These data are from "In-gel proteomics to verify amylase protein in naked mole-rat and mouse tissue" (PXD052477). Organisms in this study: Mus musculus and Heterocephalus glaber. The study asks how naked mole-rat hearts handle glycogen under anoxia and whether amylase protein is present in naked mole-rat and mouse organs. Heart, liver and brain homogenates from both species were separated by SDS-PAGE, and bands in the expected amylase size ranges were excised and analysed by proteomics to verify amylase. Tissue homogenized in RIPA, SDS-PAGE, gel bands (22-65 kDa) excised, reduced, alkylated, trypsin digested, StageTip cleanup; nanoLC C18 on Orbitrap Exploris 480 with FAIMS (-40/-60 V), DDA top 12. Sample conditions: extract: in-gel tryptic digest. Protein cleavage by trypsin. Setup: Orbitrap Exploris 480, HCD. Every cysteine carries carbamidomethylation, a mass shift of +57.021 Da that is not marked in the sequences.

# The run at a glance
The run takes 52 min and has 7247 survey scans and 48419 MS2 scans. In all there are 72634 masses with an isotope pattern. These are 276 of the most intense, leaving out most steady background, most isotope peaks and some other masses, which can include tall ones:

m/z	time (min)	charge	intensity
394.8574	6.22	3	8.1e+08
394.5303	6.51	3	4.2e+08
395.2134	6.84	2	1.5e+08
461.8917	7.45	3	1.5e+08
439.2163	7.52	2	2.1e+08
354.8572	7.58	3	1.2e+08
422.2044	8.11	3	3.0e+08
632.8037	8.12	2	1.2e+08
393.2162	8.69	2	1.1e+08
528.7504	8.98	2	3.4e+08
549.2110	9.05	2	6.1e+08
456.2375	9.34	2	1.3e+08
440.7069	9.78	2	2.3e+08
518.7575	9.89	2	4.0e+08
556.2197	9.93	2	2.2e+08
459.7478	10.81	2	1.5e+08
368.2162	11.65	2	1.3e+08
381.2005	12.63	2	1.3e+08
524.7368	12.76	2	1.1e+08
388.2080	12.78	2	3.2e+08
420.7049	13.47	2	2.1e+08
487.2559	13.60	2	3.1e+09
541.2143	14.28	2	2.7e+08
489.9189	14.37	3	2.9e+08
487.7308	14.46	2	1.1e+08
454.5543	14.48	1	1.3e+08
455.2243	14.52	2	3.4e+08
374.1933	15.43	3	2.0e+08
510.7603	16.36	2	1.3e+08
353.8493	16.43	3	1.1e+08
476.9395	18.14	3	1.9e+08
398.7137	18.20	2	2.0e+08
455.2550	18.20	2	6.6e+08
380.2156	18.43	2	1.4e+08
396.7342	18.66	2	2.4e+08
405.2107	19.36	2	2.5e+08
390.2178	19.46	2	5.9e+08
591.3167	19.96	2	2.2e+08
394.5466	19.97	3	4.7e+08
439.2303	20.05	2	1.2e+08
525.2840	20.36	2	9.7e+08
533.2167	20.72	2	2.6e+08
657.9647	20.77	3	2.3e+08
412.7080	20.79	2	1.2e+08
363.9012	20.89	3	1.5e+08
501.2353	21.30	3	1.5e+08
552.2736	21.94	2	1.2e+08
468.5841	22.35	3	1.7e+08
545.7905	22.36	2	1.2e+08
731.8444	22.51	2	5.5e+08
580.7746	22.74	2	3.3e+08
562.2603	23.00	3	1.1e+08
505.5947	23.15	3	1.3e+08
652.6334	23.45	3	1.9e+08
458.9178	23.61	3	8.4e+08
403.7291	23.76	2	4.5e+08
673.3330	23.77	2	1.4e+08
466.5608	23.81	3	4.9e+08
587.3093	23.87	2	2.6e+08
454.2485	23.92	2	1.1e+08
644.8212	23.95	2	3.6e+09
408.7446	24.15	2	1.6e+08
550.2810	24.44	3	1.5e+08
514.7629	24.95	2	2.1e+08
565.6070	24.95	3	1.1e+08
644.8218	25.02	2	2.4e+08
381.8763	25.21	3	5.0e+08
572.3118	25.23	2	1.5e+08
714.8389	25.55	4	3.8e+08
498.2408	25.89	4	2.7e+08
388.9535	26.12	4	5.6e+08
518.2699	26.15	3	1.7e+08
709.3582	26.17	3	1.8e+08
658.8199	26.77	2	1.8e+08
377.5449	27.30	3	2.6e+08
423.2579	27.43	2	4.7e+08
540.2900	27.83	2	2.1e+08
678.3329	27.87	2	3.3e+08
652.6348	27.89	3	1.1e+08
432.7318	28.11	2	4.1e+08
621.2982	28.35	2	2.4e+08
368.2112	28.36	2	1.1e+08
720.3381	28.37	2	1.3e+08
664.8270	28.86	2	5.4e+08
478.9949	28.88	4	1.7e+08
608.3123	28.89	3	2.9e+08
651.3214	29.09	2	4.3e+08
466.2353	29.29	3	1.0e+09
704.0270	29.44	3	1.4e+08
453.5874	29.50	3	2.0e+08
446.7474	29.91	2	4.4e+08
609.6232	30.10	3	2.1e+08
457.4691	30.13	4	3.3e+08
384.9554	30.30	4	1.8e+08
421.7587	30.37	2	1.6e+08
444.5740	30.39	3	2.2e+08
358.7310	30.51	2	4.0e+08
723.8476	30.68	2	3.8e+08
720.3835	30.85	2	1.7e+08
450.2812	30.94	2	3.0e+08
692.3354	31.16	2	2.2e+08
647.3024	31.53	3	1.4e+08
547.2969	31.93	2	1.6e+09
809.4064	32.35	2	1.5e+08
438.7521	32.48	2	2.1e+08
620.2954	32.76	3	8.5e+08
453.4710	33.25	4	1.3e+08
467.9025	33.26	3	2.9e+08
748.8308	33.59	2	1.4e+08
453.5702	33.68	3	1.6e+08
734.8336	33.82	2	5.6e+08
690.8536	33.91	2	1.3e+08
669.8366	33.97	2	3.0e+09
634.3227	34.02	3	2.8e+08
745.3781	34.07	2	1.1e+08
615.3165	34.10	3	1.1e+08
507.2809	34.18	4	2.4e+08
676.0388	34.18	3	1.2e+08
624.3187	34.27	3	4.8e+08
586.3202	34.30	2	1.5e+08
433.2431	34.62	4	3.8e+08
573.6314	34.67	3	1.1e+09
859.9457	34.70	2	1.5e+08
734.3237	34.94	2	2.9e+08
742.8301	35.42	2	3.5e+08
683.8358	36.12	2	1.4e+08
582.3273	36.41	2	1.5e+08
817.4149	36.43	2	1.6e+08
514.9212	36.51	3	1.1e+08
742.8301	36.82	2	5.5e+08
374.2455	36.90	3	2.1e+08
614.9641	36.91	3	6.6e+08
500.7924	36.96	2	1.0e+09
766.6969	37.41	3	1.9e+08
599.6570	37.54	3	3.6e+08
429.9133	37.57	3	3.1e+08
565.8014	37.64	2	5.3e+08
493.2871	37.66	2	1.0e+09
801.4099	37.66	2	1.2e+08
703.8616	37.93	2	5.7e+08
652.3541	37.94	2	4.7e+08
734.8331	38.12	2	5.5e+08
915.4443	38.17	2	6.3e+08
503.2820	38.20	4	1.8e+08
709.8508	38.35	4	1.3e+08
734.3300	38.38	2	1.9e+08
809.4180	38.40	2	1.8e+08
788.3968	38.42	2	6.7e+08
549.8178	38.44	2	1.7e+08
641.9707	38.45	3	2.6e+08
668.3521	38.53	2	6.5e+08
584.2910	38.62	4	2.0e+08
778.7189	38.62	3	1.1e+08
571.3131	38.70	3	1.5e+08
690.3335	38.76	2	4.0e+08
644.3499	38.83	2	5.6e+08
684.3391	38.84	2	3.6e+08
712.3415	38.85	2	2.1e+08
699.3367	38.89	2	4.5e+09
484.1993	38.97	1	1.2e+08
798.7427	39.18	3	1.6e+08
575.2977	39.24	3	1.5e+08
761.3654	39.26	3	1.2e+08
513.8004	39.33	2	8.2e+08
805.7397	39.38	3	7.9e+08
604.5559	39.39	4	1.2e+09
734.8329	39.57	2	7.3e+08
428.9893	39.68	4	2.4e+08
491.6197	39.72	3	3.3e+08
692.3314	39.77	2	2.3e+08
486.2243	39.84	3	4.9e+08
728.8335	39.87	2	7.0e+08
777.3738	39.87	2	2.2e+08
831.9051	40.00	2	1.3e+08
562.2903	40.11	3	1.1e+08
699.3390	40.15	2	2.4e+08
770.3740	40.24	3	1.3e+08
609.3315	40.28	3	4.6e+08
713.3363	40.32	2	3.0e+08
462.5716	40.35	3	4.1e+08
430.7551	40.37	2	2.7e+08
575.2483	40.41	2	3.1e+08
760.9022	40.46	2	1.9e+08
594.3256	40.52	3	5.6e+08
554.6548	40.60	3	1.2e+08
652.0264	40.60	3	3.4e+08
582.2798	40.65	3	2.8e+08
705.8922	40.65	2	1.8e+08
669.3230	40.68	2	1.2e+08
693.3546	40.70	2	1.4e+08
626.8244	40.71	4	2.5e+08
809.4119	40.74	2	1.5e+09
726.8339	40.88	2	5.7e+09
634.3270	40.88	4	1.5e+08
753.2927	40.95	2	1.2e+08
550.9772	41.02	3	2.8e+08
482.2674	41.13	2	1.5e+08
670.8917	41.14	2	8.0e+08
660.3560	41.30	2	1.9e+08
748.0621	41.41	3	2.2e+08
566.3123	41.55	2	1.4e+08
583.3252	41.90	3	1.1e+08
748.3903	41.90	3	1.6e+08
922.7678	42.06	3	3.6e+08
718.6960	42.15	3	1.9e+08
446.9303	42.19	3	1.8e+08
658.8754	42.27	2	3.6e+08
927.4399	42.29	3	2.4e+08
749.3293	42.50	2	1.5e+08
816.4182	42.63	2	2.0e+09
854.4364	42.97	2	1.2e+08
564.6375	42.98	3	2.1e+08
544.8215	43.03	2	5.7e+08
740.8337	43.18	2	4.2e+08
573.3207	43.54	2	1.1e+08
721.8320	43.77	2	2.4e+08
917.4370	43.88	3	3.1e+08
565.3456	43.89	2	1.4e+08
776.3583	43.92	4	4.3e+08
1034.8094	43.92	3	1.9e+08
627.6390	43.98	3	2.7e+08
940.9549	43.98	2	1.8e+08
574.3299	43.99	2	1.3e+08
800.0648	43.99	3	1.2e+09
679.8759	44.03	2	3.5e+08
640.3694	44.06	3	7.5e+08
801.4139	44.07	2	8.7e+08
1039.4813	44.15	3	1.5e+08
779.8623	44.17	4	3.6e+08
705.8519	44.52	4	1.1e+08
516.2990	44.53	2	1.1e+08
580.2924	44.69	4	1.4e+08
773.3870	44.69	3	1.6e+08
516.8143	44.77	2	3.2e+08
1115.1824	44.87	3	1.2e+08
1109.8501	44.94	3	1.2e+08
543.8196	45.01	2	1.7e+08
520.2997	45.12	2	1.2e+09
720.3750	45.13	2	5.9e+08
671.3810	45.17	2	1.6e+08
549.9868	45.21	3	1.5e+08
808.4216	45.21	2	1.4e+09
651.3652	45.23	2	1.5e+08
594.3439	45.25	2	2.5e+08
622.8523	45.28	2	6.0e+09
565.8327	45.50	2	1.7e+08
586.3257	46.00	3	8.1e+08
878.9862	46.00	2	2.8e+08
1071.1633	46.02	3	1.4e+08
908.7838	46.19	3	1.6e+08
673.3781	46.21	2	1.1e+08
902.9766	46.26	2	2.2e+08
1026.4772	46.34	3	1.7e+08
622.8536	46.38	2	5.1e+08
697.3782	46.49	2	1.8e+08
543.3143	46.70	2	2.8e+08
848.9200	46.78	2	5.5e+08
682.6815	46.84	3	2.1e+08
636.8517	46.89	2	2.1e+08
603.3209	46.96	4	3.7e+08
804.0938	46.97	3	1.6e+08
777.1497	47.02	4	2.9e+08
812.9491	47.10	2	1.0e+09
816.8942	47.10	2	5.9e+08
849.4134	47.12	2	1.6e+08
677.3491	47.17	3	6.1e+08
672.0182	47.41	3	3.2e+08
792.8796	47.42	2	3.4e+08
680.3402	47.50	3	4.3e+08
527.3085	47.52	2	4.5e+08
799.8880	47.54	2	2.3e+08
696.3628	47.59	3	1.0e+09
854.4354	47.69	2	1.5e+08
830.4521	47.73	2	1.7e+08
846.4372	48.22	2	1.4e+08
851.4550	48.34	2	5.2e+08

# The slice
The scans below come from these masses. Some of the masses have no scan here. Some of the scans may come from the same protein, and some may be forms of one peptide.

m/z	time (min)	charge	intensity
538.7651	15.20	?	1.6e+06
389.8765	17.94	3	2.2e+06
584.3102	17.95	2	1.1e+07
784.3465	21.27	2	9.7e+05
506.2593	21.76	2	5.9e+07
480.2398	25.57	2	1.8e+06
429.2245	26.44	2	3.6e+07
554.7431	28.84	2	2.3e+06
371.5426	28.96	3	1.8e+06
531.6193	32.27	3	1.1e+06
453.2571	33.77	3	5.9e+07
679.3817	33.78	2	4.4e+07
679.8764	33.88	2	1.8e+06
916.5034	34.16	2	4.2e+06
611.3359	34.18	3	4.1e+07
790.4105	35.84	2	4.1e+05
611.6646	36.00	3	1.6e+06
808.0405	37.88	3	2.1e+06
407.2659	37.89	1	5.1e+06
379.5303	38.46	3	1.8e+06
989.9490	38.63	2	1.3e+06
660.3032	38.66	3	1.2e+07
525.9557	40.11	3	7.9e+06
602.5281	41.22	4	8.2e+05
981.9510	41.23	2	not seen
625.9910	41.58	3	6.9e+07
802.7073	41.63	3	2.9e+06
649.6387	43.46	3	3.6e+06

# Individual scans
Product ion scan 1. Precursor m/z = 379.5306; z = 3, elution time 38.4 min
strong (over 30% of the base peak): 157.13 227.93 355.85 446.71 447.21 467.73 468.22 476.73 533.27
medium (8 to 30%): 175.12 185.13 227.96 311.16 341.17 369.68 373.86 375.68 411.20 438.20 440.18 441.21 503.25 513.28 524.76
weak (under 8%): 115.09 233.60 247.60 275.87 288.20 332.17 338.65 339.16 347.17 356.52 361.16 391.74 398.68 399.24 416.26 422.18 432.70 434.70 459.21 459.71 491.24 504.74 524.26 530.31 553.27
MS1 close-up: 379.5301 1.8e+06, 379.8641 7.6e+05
Peptide: ALAAELNQLR, carrying a calcium ion in place of two protons (+37.947 Da) at an undetermined site - fairly confident
From: Glial fibrillary acidic protein (Gfap, P03995, Mus musculus)
Peak annotations: y8²⁺ at 476.73; a2 at 157.13; y9²⁺ at 533.27; y9³⁺ at 355.85; y8-NH3²⁺ at 468.22; y8-H2O²⁺ at 467.73; y1 at 175.12; precursor-NH3³⁺ at 373.86; y4-NH3 at 513.28; b2 at 185.13; y7²⁺ at 441.21; y2 at 288.20; y3-NH3 at 399.24; y3 at 416.26; y9-H2O²⁺ at 524.26; y4 at 530.31

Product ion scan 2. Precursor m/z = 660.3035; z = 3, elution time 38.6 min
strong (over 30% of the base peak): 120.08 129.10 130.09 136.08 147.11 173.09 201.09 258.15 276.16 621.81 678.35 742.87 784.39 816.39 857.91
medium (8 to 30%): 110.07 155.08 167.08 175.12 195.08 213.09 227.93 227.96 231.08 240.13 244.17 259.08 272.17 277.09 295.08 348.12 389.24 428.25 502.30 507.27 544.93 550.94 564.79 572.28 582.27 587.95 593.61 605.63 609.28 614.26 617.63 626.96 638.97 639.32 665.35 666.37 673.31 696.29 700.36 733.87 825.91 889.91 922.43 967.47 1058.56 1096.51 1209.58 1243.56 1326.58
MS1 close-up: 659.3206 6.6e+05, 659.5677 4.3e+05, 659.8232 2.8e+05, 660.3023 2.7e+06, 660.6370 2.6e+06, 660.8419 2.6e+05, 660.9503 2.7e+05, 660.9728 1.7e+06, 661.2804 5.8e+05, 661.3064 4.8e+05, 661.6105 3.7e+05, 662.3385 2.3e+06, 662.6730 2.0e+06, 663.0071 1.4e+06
Peptide: AEM[Oxidation]M[Oxidation]ELNDRFASYIEK - confident
From: Glial fibrillary acidic protein (Gfap, P03995, Mus musculus)
Peak annotations: a2 at 173.09; y12²⁺ at 742.87; y14-CH4SO²⁺ at 857.91; b2 at 201.09; y11²⁺ at 678.35; y13-CH4SO²⁺ at 784.39; Imm-Y at 136.08; y1 at 147.11; y13²⁺ at 816.39; y2-H2O at 258.15; y1-H2O at 129.10; y2 at 276.16; y10²⁺ at 621.81; y1-NH3 at 130.09; Imm-F at 120.08; y14²⁺ at 889.91; b3 at 348.12; int EM[Oxidation]-H2O at 259.08; y14³⁺ at 593.61; int EM[Oxidation] at 277.09; y8²⁺ at 507.27; y3 at 389.24; y12-H2O²⁺ at 733.87; int M[Oxidation]M[Oxidation] at 295.08; y9²⁺ at 564.79; precursor-CH4SO³⁺ at 638.97

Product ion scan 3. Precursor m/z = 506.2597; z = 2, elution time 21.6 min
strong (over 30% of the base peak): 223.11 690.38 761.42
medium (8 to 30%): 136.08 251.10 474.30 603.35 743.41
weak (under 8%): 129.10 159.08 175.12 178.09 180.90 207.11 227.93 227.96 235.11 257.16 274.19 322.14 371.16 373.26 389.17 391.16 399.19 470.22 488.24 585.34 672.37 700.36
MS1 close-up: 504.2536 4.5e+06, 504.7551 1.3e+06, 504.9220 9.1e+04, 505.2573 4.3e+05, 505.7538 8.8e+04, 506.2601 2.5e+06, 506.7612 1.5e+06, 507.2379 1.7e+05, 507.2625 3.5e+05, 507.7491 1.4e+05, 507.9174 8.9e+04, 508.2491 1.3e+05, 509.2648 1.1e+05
Peptide: SYASETVVR - confident
From: Glial fibrillary acidic protein (Gfap, P03995, Mus musculus)
Peak annotations: y7 at 761.42; a2 at 223.11; y6 at 690.38; b2 at 251.10; y4 at 474.30; y5 at 603.35; Imm-Y at 136.08; y7-H2O at 743.41; y1 at 175.12; b3 at 322.14; y3 at 373.26; y6-H2O at 672.37; int YA-CO at 207.11; y2 at 274.19; y2-NH3 at 257.16; int YA at 235.11; int ASET at 389.17; y5-H2O at 585.34; int AS at 159.08; b4-H2O at 391.16

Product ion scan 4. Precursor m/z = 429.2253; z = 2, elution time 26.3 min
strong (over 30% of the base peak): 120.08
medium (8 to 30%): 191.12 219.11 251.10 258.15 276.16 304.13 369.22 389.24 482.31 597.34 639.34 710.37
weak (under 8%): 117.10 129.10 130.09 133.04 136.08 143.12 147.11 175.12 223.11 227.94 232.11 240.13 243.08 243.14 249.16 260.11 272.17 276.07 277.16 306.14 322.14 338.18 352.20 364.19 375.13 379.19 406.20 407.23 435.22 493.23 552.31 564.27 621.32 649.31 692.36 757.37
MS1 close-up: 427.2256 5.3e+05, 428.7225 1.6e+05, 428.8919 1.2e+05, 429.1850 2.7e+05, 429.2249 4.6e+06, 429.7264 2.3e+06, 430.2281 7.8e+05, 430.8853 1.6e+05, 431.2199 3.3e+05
Compared with scan 2, this peptide measures about 1121.45 Da lighter. Recurring here: scan 2's y1, y2 and y3.
Peptide: FASYIEK - confident
From: Glial fibrillary acidic protein (Gfap, P03995, Mus musculus)
Peak annotations: Imm-F at 120.08; y5 at 639.34; a2 at 191.12; y6 at 710.37; y2 at 276.16; y3 at 389.24; y2-H2O at 258.15; int SY at 251.10; b2 at 219.11; int ASY-H2O at 304.13; Imm-Y at 136.08; y1 at 147.11; y4 at 552.31; int SY-CO at 223.11; int SYI at 364.19; int ASY at 322.14; y1-H2O at 129.10; y6-H2O at 692.36; y1-NH3 at 130.09; int IE at 243.14; int ASYI at 435.22; int YI at 277.16; int YI-CO at 249.16; int SYIE at 493.23; b3 at 306.14; y5-H2O at 621.32; int YIE at 406.20

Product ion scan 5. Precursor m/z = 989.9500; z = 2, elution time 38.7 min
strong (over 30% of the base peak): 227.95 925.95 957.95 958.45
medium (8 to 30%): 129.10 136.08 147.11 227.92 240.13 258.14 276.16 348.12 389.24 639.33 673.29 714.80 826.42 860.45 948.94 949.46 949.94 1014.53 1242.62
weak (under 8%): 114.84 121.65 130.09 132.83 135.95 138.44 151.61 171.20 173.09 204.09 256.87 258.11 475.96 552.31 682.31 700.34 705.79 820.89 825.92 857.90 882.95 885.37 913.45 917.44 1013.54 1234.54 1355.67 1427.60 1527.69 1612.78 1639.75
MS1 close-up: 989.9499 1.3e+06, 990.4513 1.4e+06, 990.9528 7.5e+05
The same neutral mass as scan 2, at another charge and at about the same time. Shared peaks include that scan's b3, y1, y2 and y3.
Peptide: AEM[Oxidation]M[Oxidation]ELNDRFASYIEK - confident
From: Glial fibrillary acidic protein (Gfap, P03995, Mus musculus)
Peak annotations: precursor-CH4SO²⁺ isotope at 958.45; precursor-CH4SO²⁺ at 957.95; y2-H2O at 258.14; y2 at 276.16; y3 at 389.24; y1 at 147.11; y1-H2O at 129.10; Imm-Y at 136.08; b3 at 348.12; y10 at 1242.62; y5 at 639.33; b6-CH4SO at 673.29; b12 at 1427.60; y11 at 1355.67; y4 at 552.31; y8 at 1013.54; y1-NH3 at 130.09; b14-CH4SO at 1639.75; a2 at 173.09; b12-NH3²⁺ at 705.79

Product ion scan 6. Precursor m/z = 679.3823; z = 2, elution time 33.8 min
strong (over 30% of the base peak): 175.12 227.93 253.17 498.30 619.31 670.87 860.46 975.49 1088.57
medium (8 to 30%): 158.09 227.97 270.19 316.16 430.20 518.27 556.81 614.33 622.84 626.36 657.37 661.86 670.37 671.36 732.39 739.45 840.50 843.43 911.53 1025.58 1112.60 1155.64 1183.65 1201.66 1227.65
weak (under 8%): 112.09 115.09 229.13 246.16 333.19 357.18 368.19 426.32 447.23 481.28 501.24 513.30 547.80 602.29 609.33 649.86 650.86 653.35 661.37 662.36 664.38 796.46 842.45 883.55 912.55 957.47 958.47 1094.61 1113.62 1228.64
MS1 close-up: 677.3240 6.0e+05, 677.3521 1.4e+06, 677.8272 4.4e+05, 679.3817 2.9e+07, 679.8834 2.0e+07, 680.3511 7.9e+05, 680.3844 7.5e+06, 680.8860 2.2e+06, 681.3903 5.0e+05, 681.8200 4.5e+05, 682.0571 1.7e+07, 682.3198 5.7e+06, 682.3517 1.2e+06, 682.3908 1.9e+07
Peptide: LRLDQLTANSAR - confident
From: Glial fibrillary acidic protein (Gfap, P03995, Mus musculus)
Peak annotations: y8 at 860.46; b4 at 498.30; y10 at 1088.57; b2-NH3 at 253.17; y1 at 175.12; precursor-NH3²⁺ at 670.87; y9 at 975.49; y6 at 619.31; b11 at 1183.65; precursor-H2O²⁺ at 670.37; y11-NH3²⁺ at 614.33; y7 at 732.39; a11 at 1155.64; b2 at 270.19; b9 at 1025.58; b8 at 911.53; b6 at 739.45; b10 at 1112.60; b5 at 626.36; y8-NH3 at 843.43; y5 at 518.27; y11²⁺ at 622.84; y1-NH3 at 158.09; b7 at 840.50; y4-NH3 at 430.20; y11-NH3 at 1227.65; b10²⁺ at 556.81; y3-NH3 at 316.16; y9-NH3 at 958.47; b4-NH3 at 481.28; y2-NH3 at 229.13; b5-NH3 at 609.33; int LDQ at 357.18; y2 at 246.16; b10-H2O at 1094.61; y8-H2O at 842.45; y4 at 447.23; y5-NH3 at 501.24; b10-H2O²⁺ at 547.80; y3 at 333.19; b9²⁺ at 513.30; y6-NH3 at 602.29; Imm-R-NH3 at 112.09; y9-H2O at 957.47

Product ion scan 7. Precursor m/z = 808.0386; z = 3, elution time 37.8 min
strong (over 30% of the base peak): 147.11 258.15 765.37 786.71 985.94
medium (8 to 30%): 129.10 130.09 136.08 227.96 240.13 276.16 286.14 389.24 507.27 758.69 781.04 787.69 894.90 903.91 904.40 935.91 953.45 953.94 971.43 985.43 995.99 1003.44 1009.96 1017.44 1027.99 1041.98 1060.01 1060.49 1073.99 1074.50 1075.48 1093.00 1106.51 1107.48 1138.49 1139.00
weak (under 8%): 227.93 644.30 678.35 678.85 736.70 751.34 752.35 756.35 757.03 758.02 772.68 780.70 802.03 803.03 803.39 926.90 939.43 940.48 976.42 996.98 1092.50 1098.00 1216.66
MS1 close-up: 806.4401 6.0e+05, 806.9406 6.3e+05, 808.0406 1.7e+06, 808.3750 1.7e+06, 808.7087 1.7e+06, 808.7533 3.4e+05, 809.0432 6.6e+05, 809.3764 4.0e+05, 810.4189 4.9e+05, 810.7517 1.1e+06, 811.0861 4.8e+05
Compared with scan 2, the neutral mass is about 443.21 Da heavier. Shared peaks include that scan's y1, y2, y3, y8²⁺ and y11²⁺. Shifted by that mass: that scan's b2 to 644.30 (b6 here).
Peptide: ASERAEM[Oxidation]M[Oxidation]ELNDRFASYIEK - fairly confident
From: Glial fibrillary acidic protein (Gfap, P03995, Mus musculus)
Peak annotations: precursor-CH4SO³⁺ at 786.71; y2-H2O at 258.15; y1 at 147.11; b17²⁺ at 1017.44; b18²⁺ isotope at 1074.50; y2 at 276.16; Imm-Y at 136.08; y1-H2O at 129.10; y1-NH3 at 130.09; b16²⁺ at 935.91; b18²⁺ at 1073.99; y8²⁺ at 507.27; b19²⁺ at 1138.49; y3 at 389.24; b16-H2O²⁺ at 926.90; y11²⁺ isotope at 678.85; b6 at 644.30; y11²⁺ at 678.35; precursor-H2O³⁺ at 802.03

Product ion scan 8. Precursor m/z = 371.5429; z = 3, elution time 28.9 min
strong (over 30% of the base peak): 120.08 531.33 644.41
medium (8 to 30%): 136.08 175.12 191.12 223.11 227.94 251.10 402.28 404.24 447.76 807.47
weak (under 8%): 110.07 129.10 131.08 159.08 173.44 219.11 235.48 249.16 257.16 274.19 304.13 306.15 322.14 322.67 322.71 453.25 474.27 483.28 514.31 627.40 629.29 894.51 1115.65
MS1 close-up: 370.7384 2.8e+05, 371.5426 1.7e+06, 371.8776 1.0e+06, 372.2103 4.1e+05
Relative to scan 4, this peptide measures about 255.17 Da heavier. Shared peaks include that scan's b2 and b3. Moved by the same mass: scan 4's y1 to 402.28 (y3 here), y2 to 531.33 (y4 here), y3 to 644.41 (y5 here), y4 to 807.47 (y6 here), y5 to 894.51 (y7 here).
Peptide: FASYIEKVR - confident
From: Glial fibrillary acidic protein (Gfap, P03995, Mus musculus)
Peak annotations: Imm-F at 120.08; y5 at 644.41; y4 at 531.33; Imm-Y at 136.08; int SY-CO at 223.11; y3 at 402.28; y7²⁺ at 447.76; y6 at 807.47; y6²⁺ at 404.24; a2 at 191.12; y1 at 175.12; int SY at 251.10; y5²⁺ at 322.71; y8²⁺ at 483.28; int ASY-H2O at 304.13; b2 at 219.11; y2 at 274.19; y7 at 894.51; int AS-CO at 131.08; int ASY at 322.14; b3 at 306.15; int AS at 159.08; y2-NH3 at 257.16; y8-H2O²⁺ at 474.27

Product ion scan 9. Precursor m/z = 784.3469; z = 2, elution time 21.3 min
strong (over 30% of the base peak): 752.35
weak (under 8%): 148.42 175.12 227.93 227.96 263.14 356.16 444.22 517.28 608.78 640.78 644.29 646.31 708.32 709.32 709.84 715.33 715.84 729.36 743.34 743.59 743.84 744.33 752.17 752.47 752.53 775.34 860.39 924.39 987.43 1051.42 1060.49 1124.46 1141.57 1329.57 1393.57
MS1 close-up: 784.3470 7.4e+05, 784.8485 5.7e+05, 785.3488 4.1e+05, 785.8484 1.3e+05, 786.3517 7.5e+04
Peptide: ASERAEMM[Oxidation]ELNDR - fairly confident; ASERAEM[Oxidation]MELNDR - doubtful
From: Glial fibrillary acidic protein (Gfap, P03995, Mus musculus)
Peak annotations, assuming the first: precursor-CH4SO²⁺ at 752.35; y1 at 175.12; b7 at 775.34; b12-CH4SO at 1329.57; y10-CH4SO²⁺ at 608.78; y4 at 517.28; b6 at 644.29; y10²⁺ at 640.78; y7-CH4SO at 860.39; b4 at 444.22; b9 at 1051.42; b12 at 1393.57; y9 at 1124.46; y7 at 924.39; y5 at 646.31

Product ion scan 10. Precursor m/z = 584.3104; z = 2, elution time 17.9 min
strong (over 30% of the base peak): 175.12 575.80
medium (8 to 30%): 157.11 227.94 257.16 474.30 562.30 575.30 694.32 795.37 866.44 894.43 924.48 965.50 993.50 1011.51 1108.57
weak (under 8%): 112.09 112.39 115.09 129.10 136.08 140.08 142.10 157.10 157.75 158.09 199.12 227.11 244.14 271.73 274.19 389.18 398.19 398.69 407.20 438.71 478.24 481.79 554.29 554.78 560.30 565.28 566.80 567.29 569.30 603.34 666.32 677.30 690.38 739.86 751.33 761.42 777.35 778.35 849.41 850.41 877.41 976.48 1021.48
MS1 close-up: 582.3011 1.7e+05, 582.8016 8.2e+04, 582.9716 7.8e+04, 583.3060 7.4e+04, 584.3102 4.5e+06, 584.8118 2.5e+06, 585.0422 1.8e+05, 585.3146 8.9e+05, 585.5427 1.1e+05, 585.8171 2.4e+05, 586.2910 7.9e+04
Compared with scan 3, the neutral mass is about 156.10 Da heavier. Recurring here: that scan's y1, y2, y4, y5, y6 and y7. Moved by the same mass: that scan's b2 to 407.20 (b3 here), b3 to 478.24 (b4 here).
Peptide: RSYASETVVR - confident
From: Glial fibrillary acidic protein (Gfap, P03995, Mus musculus)
Peak annotations: precursor-NH3²⁺ at 575.80; y1 at 175.12; y9 at 1011.51; b8 at 894.43; precursor-H2O²⁺ at 575.30; b7 at 795.37; b9 at 993.50; a9 at 965.50; b6 at 694.32; y4 at 474.30; y2-NH3 at 257.16; y8 at 924.48; a8 at 866.44; y1-H2O at 157.11; y7 at 761.42; b7-H2O at 777.35; b7-H2O²⁺ at 389.18; y1-NH3 at 158.09; y6 at 690.38; b6-NH3 at 677.30; b8-NH3 at 877.41; b7-NH3 at 778.35; Imm-R-NH3 at 112.09; b2-NH3 at 227.11; y2 at 274.19; a6 at 666.32; b8-H2O²⁺ at 438.71; b9-NH3 at 976.48; b4 at 478.24; y5 at 603.34; b3 at 407.20; b5 at 565.28; Imm-Y at 136.08; b2 at 244.14; b7²⁺ at 398.19

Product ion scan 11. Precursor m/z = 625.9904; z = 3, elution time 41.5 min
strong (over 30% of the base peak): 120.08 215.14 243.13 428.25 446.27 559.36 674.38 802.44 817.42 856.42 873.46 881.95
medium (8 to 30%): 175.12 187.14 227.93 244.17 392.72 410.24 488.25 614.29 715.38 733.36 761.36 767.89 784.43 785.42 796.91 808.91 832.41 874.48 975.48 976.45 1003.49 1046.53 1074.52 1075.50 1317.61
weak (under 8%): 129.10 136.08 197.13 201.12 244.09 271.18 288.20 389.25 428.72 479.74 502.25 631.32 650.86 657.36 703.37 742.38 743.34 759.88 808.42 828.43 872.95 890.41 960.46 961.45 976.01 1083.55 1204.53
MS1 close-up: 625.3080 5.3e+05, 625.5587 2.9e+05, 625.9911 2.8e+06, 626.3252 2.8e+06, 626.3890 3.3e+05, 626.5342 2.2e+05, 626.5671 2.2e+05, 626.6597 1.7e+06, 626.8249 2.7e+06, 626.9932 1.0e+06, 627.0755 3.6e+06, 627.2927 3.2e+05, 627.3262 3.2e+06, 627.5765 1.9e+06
Peptide: LEVERDNFAQDLGTLR - confident
From: Glial fibrillary acidic protein (Gfap, P03995, Mus musculus)
Peak annotations: y14²⁺ at 817.42; y5 at 559.36; y7 at 802.44; y6 at 674.38; y4 at 446.27; y15²⁺ at 881.95; b7 at 856.42; a2 at 215.14; Imm-F at 120.08; b2 at 243.13; b9 at 1074.52; b8 at 1003.49; y14-NH3²⁺ at 808.91; y13²⁺ at 767.89; y7-NH3 at 785.42; y1 at 175.12; a9 at 1046.53; y7-H2O²⁺ at 392.72; b11 at 1317.61; y7-H2O at 784.43; y15-H2O²⁺ at 872.95; y12²⁺ at 703.37; int QD at 244.09; b7²⁺ at 428.72; b6 at 742.38; b8²⁺ at 502.25; y3 at 389.25; y6-NH3 at 657.36; y2-NH3 at 271.18; y2 at 288.20; y14-H2O²⁺ at 808.42

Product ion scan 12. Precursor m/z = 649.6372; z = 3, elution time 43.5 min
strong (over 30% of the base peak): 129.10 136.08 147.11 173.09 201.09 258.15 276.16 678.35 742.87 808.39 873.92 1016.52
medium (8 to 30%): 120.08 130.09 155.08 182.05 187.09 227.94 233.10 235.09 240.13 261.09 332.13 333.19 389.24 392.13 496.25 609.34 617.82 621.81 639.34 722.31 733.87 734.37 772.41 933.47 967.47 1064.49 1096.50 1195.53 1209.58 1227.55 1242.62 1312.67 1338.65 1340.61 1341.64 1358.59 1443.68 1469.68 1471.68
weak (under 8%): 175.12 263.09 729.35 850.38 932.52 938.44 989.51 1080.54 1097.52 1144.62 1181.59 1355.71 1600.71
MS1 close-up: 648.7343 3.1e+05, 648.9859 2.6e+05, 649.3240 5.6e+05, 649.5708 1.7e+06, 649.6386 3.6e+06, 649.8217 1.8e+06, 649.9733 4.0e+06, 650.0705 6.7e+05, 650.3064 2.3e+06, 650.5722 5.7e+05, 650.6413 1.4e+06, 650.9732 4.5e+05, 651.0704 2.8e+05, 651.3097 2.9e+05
Compared with scan 5, this peptide measures about 32.00 Da lighter. Recurring here: scan 5's y1, y2, y3, y5 and y10.
Peptide: AEMMELNDRFASYIEK - confident
From: Glial fibrillary acidic protein (Gfap, P03995, Mus musculus)
Peak annotations: a2 at 173.09; b2 at 201.09; y13²⁺ at 808.39; y14²⁺ at 873.92; Imm-Y at 136.08; y12²⁺ at 742.87; y2-H2O at 258.15; y1-H2O at 129.10; y2 at 276.16; y1 at 147.11; y11²⁺ at 678.35; y1-NH3 at 130.09; int MM-CO at 235.09; b3 at 332.13; y3 at 389.24; y10²⁺ at 621.81; int EM at 261.09; y5 at 639.34; int EMM at 392.13; y12-H2O²⁺ isotope at 734.37; int EM-CO at 233.10; y10 at 1242.62; Imm-F at 120.08; y12-H2O²⁺ at 733.87; y15²⁺ at 938.44; y11 at 1355.71; int MM at 263.09
Another precursor seems to contribute: DM[Oxidation]NQILDAYENKKPFYLYTGR, charge 4, m/z 649.57; its peaks: y1 at 175.12; y3 at 333.19; y4 at 496.25; y5 at 609.34; y8 at 1016.52; y9 at 1144.62

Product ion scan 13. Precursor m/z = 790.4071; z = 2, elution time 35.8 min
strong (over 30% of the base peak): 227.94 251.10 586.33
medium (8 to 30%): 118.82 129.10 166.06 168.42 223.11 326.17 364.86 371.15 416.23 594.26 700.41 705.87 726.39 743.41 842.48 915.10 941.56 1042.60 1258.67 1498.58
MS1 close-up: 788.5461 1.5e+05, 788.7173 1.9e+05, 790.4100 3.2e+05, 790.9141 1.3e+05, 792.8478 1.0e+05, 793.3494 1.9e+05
Compared with scan 3, the neutral mass is about 568.29 Da heavier. Shared peaks include that scan's b2. Moved by the same mass: scan 3's y1 to 743.41 (y7 here), y2 to 842.48 (y8 here), y3 to 941.56 (y9 here), y4 to 1042.60 (y10 here), y6 to 1258.67 (y12 here).
Peptide: SYASETVVR[Deamidated]GLGPSR - fairly confident
From: Glial fibrillary acidic protein (Gfap, P03995, Mus musculus)
Peak annotations: y6 at 586.33; b2 at 251.10; a2 at 223.11; y4 at 416.23; y7 at 743.41; y10 at 1042.60; y8 at 842.48; y9 at 941.56; y7-NH3 at 726.39; y12 at 1258.67

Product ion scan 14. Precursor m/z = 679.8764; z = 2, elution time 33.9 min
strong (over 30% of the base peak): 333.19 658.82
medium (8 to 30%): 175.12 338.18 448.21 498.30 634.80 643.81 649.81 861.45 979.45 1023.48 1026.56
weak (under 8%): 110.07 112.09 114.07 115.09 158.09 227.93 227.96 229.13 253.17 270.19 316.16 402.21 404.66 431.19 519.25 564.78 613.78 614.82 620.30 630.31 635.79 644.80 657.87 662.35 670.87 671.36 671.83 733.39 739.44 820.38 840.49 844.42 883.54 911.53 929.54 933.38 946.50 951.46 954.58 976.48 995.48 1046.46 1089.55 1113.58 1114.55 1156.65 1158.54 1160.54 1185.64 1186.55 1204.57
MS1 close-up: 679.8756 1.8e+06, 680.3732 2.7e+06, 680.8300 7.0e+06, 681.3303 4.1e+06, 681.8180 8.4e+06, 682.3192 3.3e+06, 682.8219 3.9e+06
Compared with scan 6, this peptide measures about 0.99 Da heavier. Recurring here: scan 6's b2, b4, b6, b7, b8, y1 and y3. Moved by the same mass: scan 6's b9 to 1026.56, b10 to 1113.58, y4 to 448.21, y5 to 519.25, y6 to 620.30.
Peptide: LRLDQLTAN[Deamidated]SAR - confident
From: Glial fibrillary acidic protein (Gfap, P03995, Mus musculus)
Peak annotations: y3 at 333.19; b9 at 1026.56; b4 at 498.30; y1 at 175.12; y4 at 448.21; y8 at 861.45; b2-NH3 at 253.17; y10 at 1089.55; y6 at 620.30; precursor-NH3²⁺ at 671.36; b8 at 911.53; y1-NH3 at 158.09; y5 at 519.25; y7 at 733.39; y8-NH3 at 844.42; precursor-H2O²⁺ at 670.87; b7 at 840.49; a8 at 883.54; b2 at 270.19; y11-NH3²⁺ at 614.82; b6 at 739.44; y2-NH3 at 229.13; y4-NH3 at 431.19; b10 at 1113.58; Imm-R-NH3 at 112.09; y3-NH3 at 316.16

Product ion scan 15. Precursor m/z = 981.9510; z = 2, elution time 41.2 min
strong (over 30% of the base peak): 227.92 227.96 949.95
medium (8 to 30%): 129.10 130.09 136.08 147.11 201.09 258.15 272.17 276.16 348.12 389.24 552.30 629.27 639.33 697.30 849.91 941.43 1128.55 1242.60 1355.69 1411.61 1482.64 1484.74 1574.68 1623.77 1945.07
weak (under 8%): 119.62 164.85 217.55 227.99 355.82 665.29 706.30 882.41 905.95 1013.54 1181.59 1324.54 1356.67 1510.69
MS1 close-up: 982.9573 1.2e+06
Relative to scan 5, this peptide measures about 16.00 Da lighter. The peaks in common include that scan's y1, y2, y3, y4, y5, y8, y10 and y11. Shifted by that mass: that scan's b12 to 1411.61.
Peptide: AEM[Oxidation]MELNDRFASYIEK - fairly confident; AEMM[Oxidation]ELNDRFASYIEK - doubtful
From: Glial fibrillary acidic protein (Gfap, P03995, Mus musculus)
Peak annotations, assuming the first: precursor-CH4SO²⁺ at 949.95; y2 at 276.16; y2-H2O at 258.15; y1 at 147.11; y1-H2O at 129.10; Imm-Y at 136.08; y3 at 389.24; b12-H2O²⁺ at 697.30; y12 at 1484.74; y4 at 552.30; b12 at 1411.61; b2 at 201.09; b3 at 348.12; y10 at 1242.60; y1-NH3 at 130.09; y11 at 1355.69; b13 at 1574.68; y5 at 639.33; y9 at 1128.55; y8 at 1013.54; b11 at 1324.54; b12²⁺ at 706.30

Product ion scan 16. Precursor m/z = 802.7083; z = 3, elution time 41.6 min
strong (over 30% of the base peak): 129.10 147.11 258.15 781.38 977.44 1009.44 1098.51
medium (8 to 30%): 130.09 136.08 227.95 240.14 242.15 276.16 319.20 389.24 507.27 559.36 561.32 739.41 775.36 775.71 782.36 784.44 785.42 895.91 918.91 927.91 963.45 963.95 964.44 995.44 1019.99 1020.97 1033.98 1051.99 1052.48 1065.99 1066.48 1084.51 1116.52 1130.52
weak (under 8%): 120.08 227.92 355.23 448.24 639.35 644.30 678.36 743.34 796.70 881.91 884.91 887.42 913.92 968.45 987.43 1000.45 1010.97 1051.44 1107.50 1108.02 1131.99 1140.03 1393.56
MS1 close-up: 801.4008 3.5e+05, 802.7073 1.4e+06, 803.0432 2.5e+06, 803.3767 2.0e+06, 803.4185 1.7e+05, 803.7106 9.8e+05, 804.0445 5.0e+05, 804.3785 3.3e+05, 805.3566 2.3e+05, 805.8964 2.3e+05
Compared with scan 7, this peptide measures about 15.99 Da lighter. Recurring here: that scan's b6, y1, y2, y3, y8²⁺ and y11²⁺. Moved by the same mass, divided by the ion's charge: scan 7's b16²⁺ to 927.91, b17²⁺ to 1009.44, b18²⁺ to 1065.99, b19²⁺ to 1130.52.
Peptide: ASERAEMM[Oxidation]ELNDRFASYIEK - tentative; ASERAEM[Oxidation]MELNDRFASYIEK - doubtful
From: Glial fibrillary acidic protein (Gfap, P03995, Mus musculus)
Peak annotations, assuming the first: precursor-CH4SO³⁺ at 781.38; b17²⁺ at 1009.44; y2-H2O at 258.15; y1 at 147.11; y1-H2O at 129.10; Imm-Y at 136.08; y2 at 276.16; b18²⁺ at 1065.99; b16²⁺ at 927.91; b19²⁺ at 1130.52; y1-NH3 at 130.09; b16-H2O²⁺ at 918.91; y8²⁺ at 507.27; y3 at 389.24; y11²⁺ at 678.36; b6 at 644.30; precursor-H2O³⁺ at 796.70; Imm-F at 120.08; b12 at 1393.56; y14²⁺ at 881.91; b17-H2O²⁺ at 1000.45

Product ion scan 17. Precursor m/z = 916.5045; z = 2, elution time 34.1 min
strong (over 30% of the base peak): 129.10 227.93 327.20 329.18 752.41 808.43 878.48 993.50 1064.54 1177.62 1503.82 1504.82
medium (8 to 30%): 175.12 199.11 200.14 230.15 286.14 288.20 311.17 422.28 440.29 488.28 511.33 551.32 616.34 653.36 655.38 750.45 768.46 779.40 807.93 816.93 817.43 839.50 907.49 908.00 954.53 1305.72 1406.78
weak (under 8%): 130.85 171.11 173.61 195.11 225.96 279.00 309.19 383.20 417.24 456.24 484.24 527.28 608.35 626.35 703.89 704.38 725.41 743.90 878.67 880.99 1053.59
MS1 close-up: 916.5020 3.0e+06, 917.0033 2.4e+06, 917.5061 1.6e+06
Peptide: AKEPTKLADVYQAELR - confident
From: Glial fibrillary acidic protein (Gfap, P03995, Mus musculus)
Peak annotations: y9 at 1064.54; y10 at 1177.62; y13²⁺ at 752.41; y8 at 993.50; y7 at 878.48; y13 isotope at 1504.82; y13 at 1503.82; b3 at 329.18; y14-NH3²⁺ at 808.43; int PTK at 327.20; y14-H2O²⁺ at 807.93; y6 at 779.40; y14²⁺ isotope at 817.43; y11 at 1305.72; b2 at 200.14; y2 at 288.20; y11²⁺ at 653.36; int ADV at 286.14; precursor-NH3²⁺ at 908.00; y14²⁺ at 816.93; b7 at 768.46; b9 at 954.53; precursor-H2O²⁺ at 907.49; y1 at 175.12; int PT at 199.11; b3-H2O at 311.17; int TK at 230.15; int PTKL at 440.29; b6 at 655.38; y5 at 616.34; b7-H2O at 750.45; y12 at 1406.78; y4 at 488.28; int PTKLA at 511.33; b8 at 839.50; y12²⁺ at 703.89; int KEPT at 456.24; y13-NH3²⁺ at 743.90; int PTKLAD at 626.35; y15²⁺ at 880.99; b10 at 1053.59; b5 at 527.28; y3 at 417.24; int PTK-H2O at 309.19; int PT-CO at 171.11

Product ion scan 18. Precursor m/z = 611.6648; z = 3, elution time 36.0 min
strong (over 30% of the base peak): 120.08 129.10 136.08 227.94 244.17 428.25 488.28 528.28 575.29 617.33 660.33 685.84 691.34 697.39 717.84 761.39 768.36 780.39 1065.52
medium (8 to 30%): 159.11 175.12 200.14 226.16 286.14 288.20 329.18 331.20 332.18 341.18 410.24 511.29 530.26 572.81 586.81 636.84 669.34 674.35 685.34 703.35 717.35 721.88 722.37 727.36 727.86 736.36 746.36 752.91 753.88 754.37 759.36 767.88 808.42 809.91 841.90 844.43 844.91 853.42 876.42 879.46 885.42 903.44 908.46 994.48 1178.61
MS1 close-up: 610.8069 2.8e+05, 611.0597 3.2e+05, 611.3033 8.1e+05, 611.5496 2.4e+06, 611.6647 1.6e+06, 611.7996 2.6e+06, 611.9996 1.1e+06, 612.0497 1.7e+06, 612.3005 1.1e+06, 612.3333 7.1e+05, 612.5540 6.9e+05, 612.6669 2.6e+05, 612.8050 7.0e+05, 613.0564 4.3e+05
Compared with scan 17, the neutral mass is about 0.98 Da heavier. Recurring here: that scan's b2, b3, y1, y2 and y4. Shifted by that mass: scan 17's y5 to 617.33, y6 to 780.39, y7 to 879.46, y8 to 994.48, y9 to 1065.52.
Peptide: AKEPTKLADVYQ[Deamidated]AELR - confident
From: Glial fibrillary acidic protein (Gfap, P03995, Mus musculus)
Peak annotations: int KLAD at 428.25; Imm-Y at 136.08; y6 at 780.39; y9 at 1065.52; y5 at 617.33; y4 at 488.28; b2 at 200.14; y10 at 1178.61; y7 at 879.46; b3 at 329.18; y8 at 994.48; y14-H2O²⁺ at 808.42; y2 at 288.20; y13²⁺ at 752.91; int ADV at 286.14; y1 at 175.12

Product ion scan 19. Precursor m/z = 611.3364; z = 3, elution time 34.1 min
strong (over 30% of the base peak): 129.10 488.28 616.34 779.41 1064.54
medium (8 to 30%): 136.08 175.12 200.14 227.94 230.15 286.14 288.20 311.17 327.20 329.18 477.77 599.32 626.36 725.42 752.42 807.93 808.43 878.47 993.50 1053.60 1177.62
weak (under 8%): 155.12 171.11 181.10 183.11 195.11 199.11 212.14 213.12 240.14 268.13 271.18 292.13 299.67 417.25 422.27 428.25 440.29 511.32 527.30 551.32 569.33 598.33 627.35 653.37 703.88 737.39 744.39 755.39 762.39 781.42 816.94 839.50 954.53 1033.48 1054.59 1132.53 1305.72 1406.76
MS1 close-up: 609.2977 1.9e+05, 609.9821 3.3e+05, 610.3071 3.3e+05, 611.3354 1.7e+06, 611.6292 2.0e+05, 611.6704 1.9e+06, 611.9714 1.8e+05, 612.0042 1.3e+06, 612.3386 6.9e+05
Same neutral mass as scan 17, in a different charge state and at about the same time. Recurring here: scan 17's y9, y10, y11, y11²⁺, y12, y12²⁺, y13²⁺ and y14²⁺.
Peptide: AKEPTKLADVYQAELR - confident
From: Glial fibrillary acidic protein (Gfap, P03995, Mus musculus)
Peak annotations: y6 at 779.41; y5 at 616.34; y4 at 488.28; y9 at 1064.54; y8 at 993.50; b2 at 200.14; b3 at 329.18; y10 at 1177.62; Imm-Y at 136.08; y7 at 878.47; y14-NH3²⁺ at 808.43; y2 at 288.20; y13²⁺ at 752.42; y14-H2O²⁺ at 807.93; y5-NH3 at 599.32; int TK at 230.15; int ADV at 286.14; b3-H2O at 311.17; int PTK at 327.20; y1 at 175.12; b9²⁺ at 477.77; b10 at 1053.60; y3 at 417.25; b9 at 954.53; y11²⁺ at 653.37; int PTKL at 440.29; b10²⁺ at 527.30; y14²⁺ at 816.94; int PT at 199.11; y11 at 1305.72; int PT-H2O at 181.10; y5-H2O at 598.33; b8 at 839.50; int YQ at 292.13; int KLAD at 428.25; int PTKLA at 511.32; y12 at 1406.76; y12²⁺ at 703.88; y5-H2O²⁺ at 299.67; int PT-CO at 171.11; y2-NH3 at 271.18; b2-NH3 at 183.11; int TK-H2O at 212.14

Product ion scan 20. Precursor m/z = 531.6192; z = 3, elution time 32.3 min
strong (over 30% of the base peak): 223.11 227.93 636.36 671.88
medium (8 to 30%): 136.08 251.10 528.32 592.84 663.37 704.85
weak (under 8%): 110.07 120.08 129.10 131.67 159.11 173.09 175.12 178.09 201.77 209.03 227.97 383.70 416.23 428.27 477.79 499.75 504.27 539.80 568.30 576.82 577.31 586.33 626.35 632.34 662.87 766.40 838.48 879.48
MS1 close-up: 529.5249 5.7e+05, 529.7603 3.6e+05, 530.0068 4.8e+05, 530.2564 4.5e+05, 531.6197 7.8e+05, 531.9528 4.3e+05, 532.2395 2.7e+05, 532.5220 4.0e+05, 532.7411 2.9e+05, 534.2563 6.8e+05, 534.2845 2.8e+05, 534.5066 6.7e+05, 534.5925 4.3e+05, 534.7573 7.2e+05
Compared with scan 13, this peptide measures about 13.04 Da heavier. The peaks in common include scan 13's b2, y4 and y6.
Peptide: SYASETVVR[Methyl]GLGPSR - fairly confident
From: Glial fibrillary acidic protein (Gfap, P03995, Mus musculus)
Peak annotations: y13²⁺ at 671.88; a2 at 223.11; y12²⁺ at 636.36; b2 at 251.10; Imm-Y at 136.08; y11²⁺ at 592.84; y13-NH3²⁺ at 663.37; y10²⁺ at 528.32; y1 at 175.12; y13-H2O²⁺ at 662.87; y6 at 586.33; y8-NH3 at 838.48; y9²⁺ at 477.79; y4 at 416.23

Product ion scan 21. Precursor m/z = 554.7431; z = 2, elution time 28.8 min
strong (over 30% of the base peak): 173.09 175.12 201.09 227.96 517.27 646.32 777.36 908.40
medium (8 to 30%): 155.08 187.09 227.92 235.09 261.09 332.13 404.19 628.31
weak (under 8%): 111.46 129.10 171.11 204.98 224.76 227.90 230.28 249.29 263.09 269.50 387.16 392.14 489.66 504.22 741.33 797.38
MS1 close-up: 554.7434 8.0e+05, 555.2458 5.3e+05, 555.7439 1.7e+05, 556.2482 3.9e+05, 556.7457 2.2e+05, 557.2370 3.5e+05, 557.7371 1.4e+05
Compared with scan 12, the neutral mass is about 838.42 Da lighter. Shared peaks include that scan's b2 and b3. Shifted by that mass: scan 12's y10 to 404.19 (y3 here).
Peptide: AEMMELNDR - confident
From: Glial fibrillary acidic protein (Gfap, P03995, Mus musculus)
Peak annotations: y6 at 777.36; y7 at 908.40; y5 at 646.32; b2 at 201.09; y4 at 517.27; a2 at 173.09; y1 at 175.12; b3 at 332.13; int EM at 261.09; y3 at 404.19; int MM-CO at 235.09; y5-H2O at 628.31; y3-NH3 at 387.16; int MM at 263.09

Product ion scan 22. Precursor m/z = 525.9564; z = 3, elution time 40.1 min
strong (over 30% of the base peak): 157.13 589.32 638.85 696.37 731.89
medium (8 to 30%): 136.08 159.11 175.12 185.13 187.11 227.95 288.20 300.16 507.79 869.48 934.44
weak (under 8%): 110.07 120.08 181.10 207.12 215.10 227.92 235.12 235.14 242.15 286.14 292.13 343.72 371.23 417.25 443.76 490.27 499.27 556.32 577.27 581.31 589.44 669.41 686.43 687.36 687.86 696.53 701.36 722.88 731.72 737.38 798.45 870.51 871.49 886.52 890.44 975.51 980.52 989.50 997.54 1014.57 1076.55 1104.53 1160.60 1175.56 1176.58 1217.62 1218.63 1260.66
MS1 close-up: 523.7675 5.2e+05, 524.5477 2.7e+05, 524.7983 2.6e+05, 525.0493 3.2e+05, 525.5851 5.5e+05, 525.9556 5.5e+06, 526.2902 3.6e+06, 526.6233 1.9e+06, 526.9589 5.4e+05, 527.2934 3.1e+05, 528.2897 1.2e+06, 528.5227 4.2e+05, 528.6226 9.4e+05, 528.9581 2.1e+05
Peptide: LADVYQAELRELR - confident
From: Glial fibrillary acidic protein (Gfap, P03995, Mus musculus)
Peak annotations: y11²⁺ at 696.37; y12²⁺ at 731.89; y9²⁺ at 589.32; y10²⁺ at 638.85; a2 at 157.13; y2 at 288.20; b2 at 185.13; b3 at 300.16; Imm-Y at 136.08; y7-NH3 at 869.48; y1 at 175.12; int DV-CO at 187.11; y8²⁺ at 507.79; y8-NH3 at 997.54; y5²⁺ at 343.72; y11-NH3²⁺ at 687.86; y6-NH3 at 798.45; int YQ at 292.13; y7²⁺ at 443.76; y9-NH3 at 1160.60; int DV at 215.10; y5-NH3 at 669.41; int ADV at 286.14; y4-NH3 at 556.32; y12-H2O²⁺ at 722.88; y5 at 686.43; y7 at 886.52; y8-NH3²⁺ at 499.27; y8 at 1014.57; y3 at 417.25; y11-H2O²⁺ at 687.36

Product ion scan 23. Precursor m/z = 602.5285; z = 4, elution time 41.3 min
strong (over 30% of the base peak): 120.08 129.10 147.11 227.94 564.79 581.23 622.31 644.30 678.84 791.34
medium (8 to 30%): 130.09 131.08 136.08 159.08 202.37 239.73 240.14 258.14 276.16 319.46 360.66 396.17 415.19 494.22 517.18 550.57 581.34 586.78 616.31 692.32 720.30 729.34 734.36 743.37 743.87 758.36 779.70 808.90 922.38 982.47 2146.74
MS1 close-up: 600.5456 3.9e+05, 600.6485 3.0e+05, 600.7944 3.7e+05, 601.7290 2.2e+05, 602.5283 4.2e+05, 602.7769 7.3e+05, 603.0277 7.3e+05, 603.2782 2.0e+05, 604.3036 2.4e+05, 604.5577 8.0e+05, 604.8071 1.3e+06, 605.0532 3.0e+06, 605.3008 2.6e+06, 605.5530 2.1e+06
Compared with scan 7, this peptide measures about 15.01 Da lighter. Shared peaks include that scan's b6, y1 and y2.
Peptide: ASERAEM[Oxidation]MELN[Deamidated]DRFASYIEK - fairly confident
From: Glial fibrillary acidic protein (Gfap, P03995, Mus musculus)
Peak annotations: y9²⁺ at 564.79; y11²⁺ at 678.84; y10²⁺ at 622.31; y1-H2O at 129.10; b7 at 791.34; Imm-F at 120.08; b6 at 644.30; y1 at 147.11; Imm-Y at 136.08; y2-H2O at 258.14; y2 at 276.16; b7²⁺ at 396.17; y12²⁺ isotope at 743.87; y1-NH3 at 130.09; y12-H2O²⁺ at 734.36; b2 at 159.08; y12²⁺ at 743.37; a2 at 131.08; b8 at 922.38; a6 at 616.31

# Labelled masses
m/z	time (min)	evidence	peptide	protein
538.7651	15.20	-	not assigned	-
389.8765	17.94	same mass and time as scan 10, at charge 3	RSYASETVVR	Gfap
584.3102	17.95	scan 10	RSYASETVVR	Gfap
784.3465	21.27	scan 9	ASERAEMM[Oxidation]ELNDR (site uncertain)	Gfap
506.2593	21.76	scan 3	SYASETVVR	Gfap
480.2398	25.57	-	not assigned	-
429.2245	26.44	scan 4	FASYIEK	Gfap
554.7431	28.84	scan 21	AEMMELNDR	Gfap
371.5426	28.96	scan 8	FASYIEKVR	Gfap
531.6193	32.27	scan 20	SYASETVVR[Methyl]GLGPSR	Gfap
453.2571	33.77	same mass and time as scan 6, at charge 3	LRLDQLTANSAR	Gfap
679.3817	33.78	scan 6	LRLDQLTANSAR	Gfap
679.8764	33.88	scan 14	LRLDQLTAN[Deamidated]SAR	Gfap
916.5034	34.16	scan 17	AKEPTKLADVYQAELR	Gfap
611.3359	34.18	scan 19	AKEPTKLADVYQAELR	Gfap
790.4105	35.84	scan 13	SYASETVVR[Deamidated]GLGPSR	Gfap
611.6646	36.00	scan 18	AKEPTKLADVYQ[Deamidated]AELR	Gfap
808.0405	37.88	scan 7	ASERAEM[Oxidation]M[Oxidation]ELNDRFASYIEK	Gfap
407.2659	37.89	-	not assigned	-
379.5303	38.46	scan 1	ALAAELNQLR + a calcium ion in place of two protons (+37.947 Da) (site open)	Gfap
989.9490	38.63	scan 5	AEM[Oxidation]M[Oxidation]ELNDRFASYIEK	Gfap
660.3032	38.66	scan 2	AEM[Oxidation]M[Oxidation]ELNDRFASYIEK	Gfap
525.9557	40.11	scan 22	LADVYQAELRELR	Gfap
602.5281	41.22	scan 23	ASERAEM[Oxidation]MELN[Deamidated]DRFASYIEK	Gfap
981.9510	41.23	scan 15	AEM[Oxidation]MELNDRFASYIEK (site uncertain)	Gfap
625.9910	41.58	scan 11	LEVERDNFAQDLGTLR	Gfap
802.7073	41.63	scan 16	ASERAEMM[Oxidation]ELNDRFASYIEK (site uncertain)	Gfap
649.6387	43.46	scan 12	AEMMELNDRFASYIEK	Gfap

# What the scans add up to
- Scans 1, 2, 3, 4, 5, 6, 7, 8, 9, 10, 11, 12, 13, 14, 15, 16, 17, 18, 19, 20, 21, 22 and 23: 14 peptides of Glial fibrillary acidic protein (Gfap, P03995, Mus musculus). These scans cover residues 11-26, 64-85 and 93-149 of its 430 residues.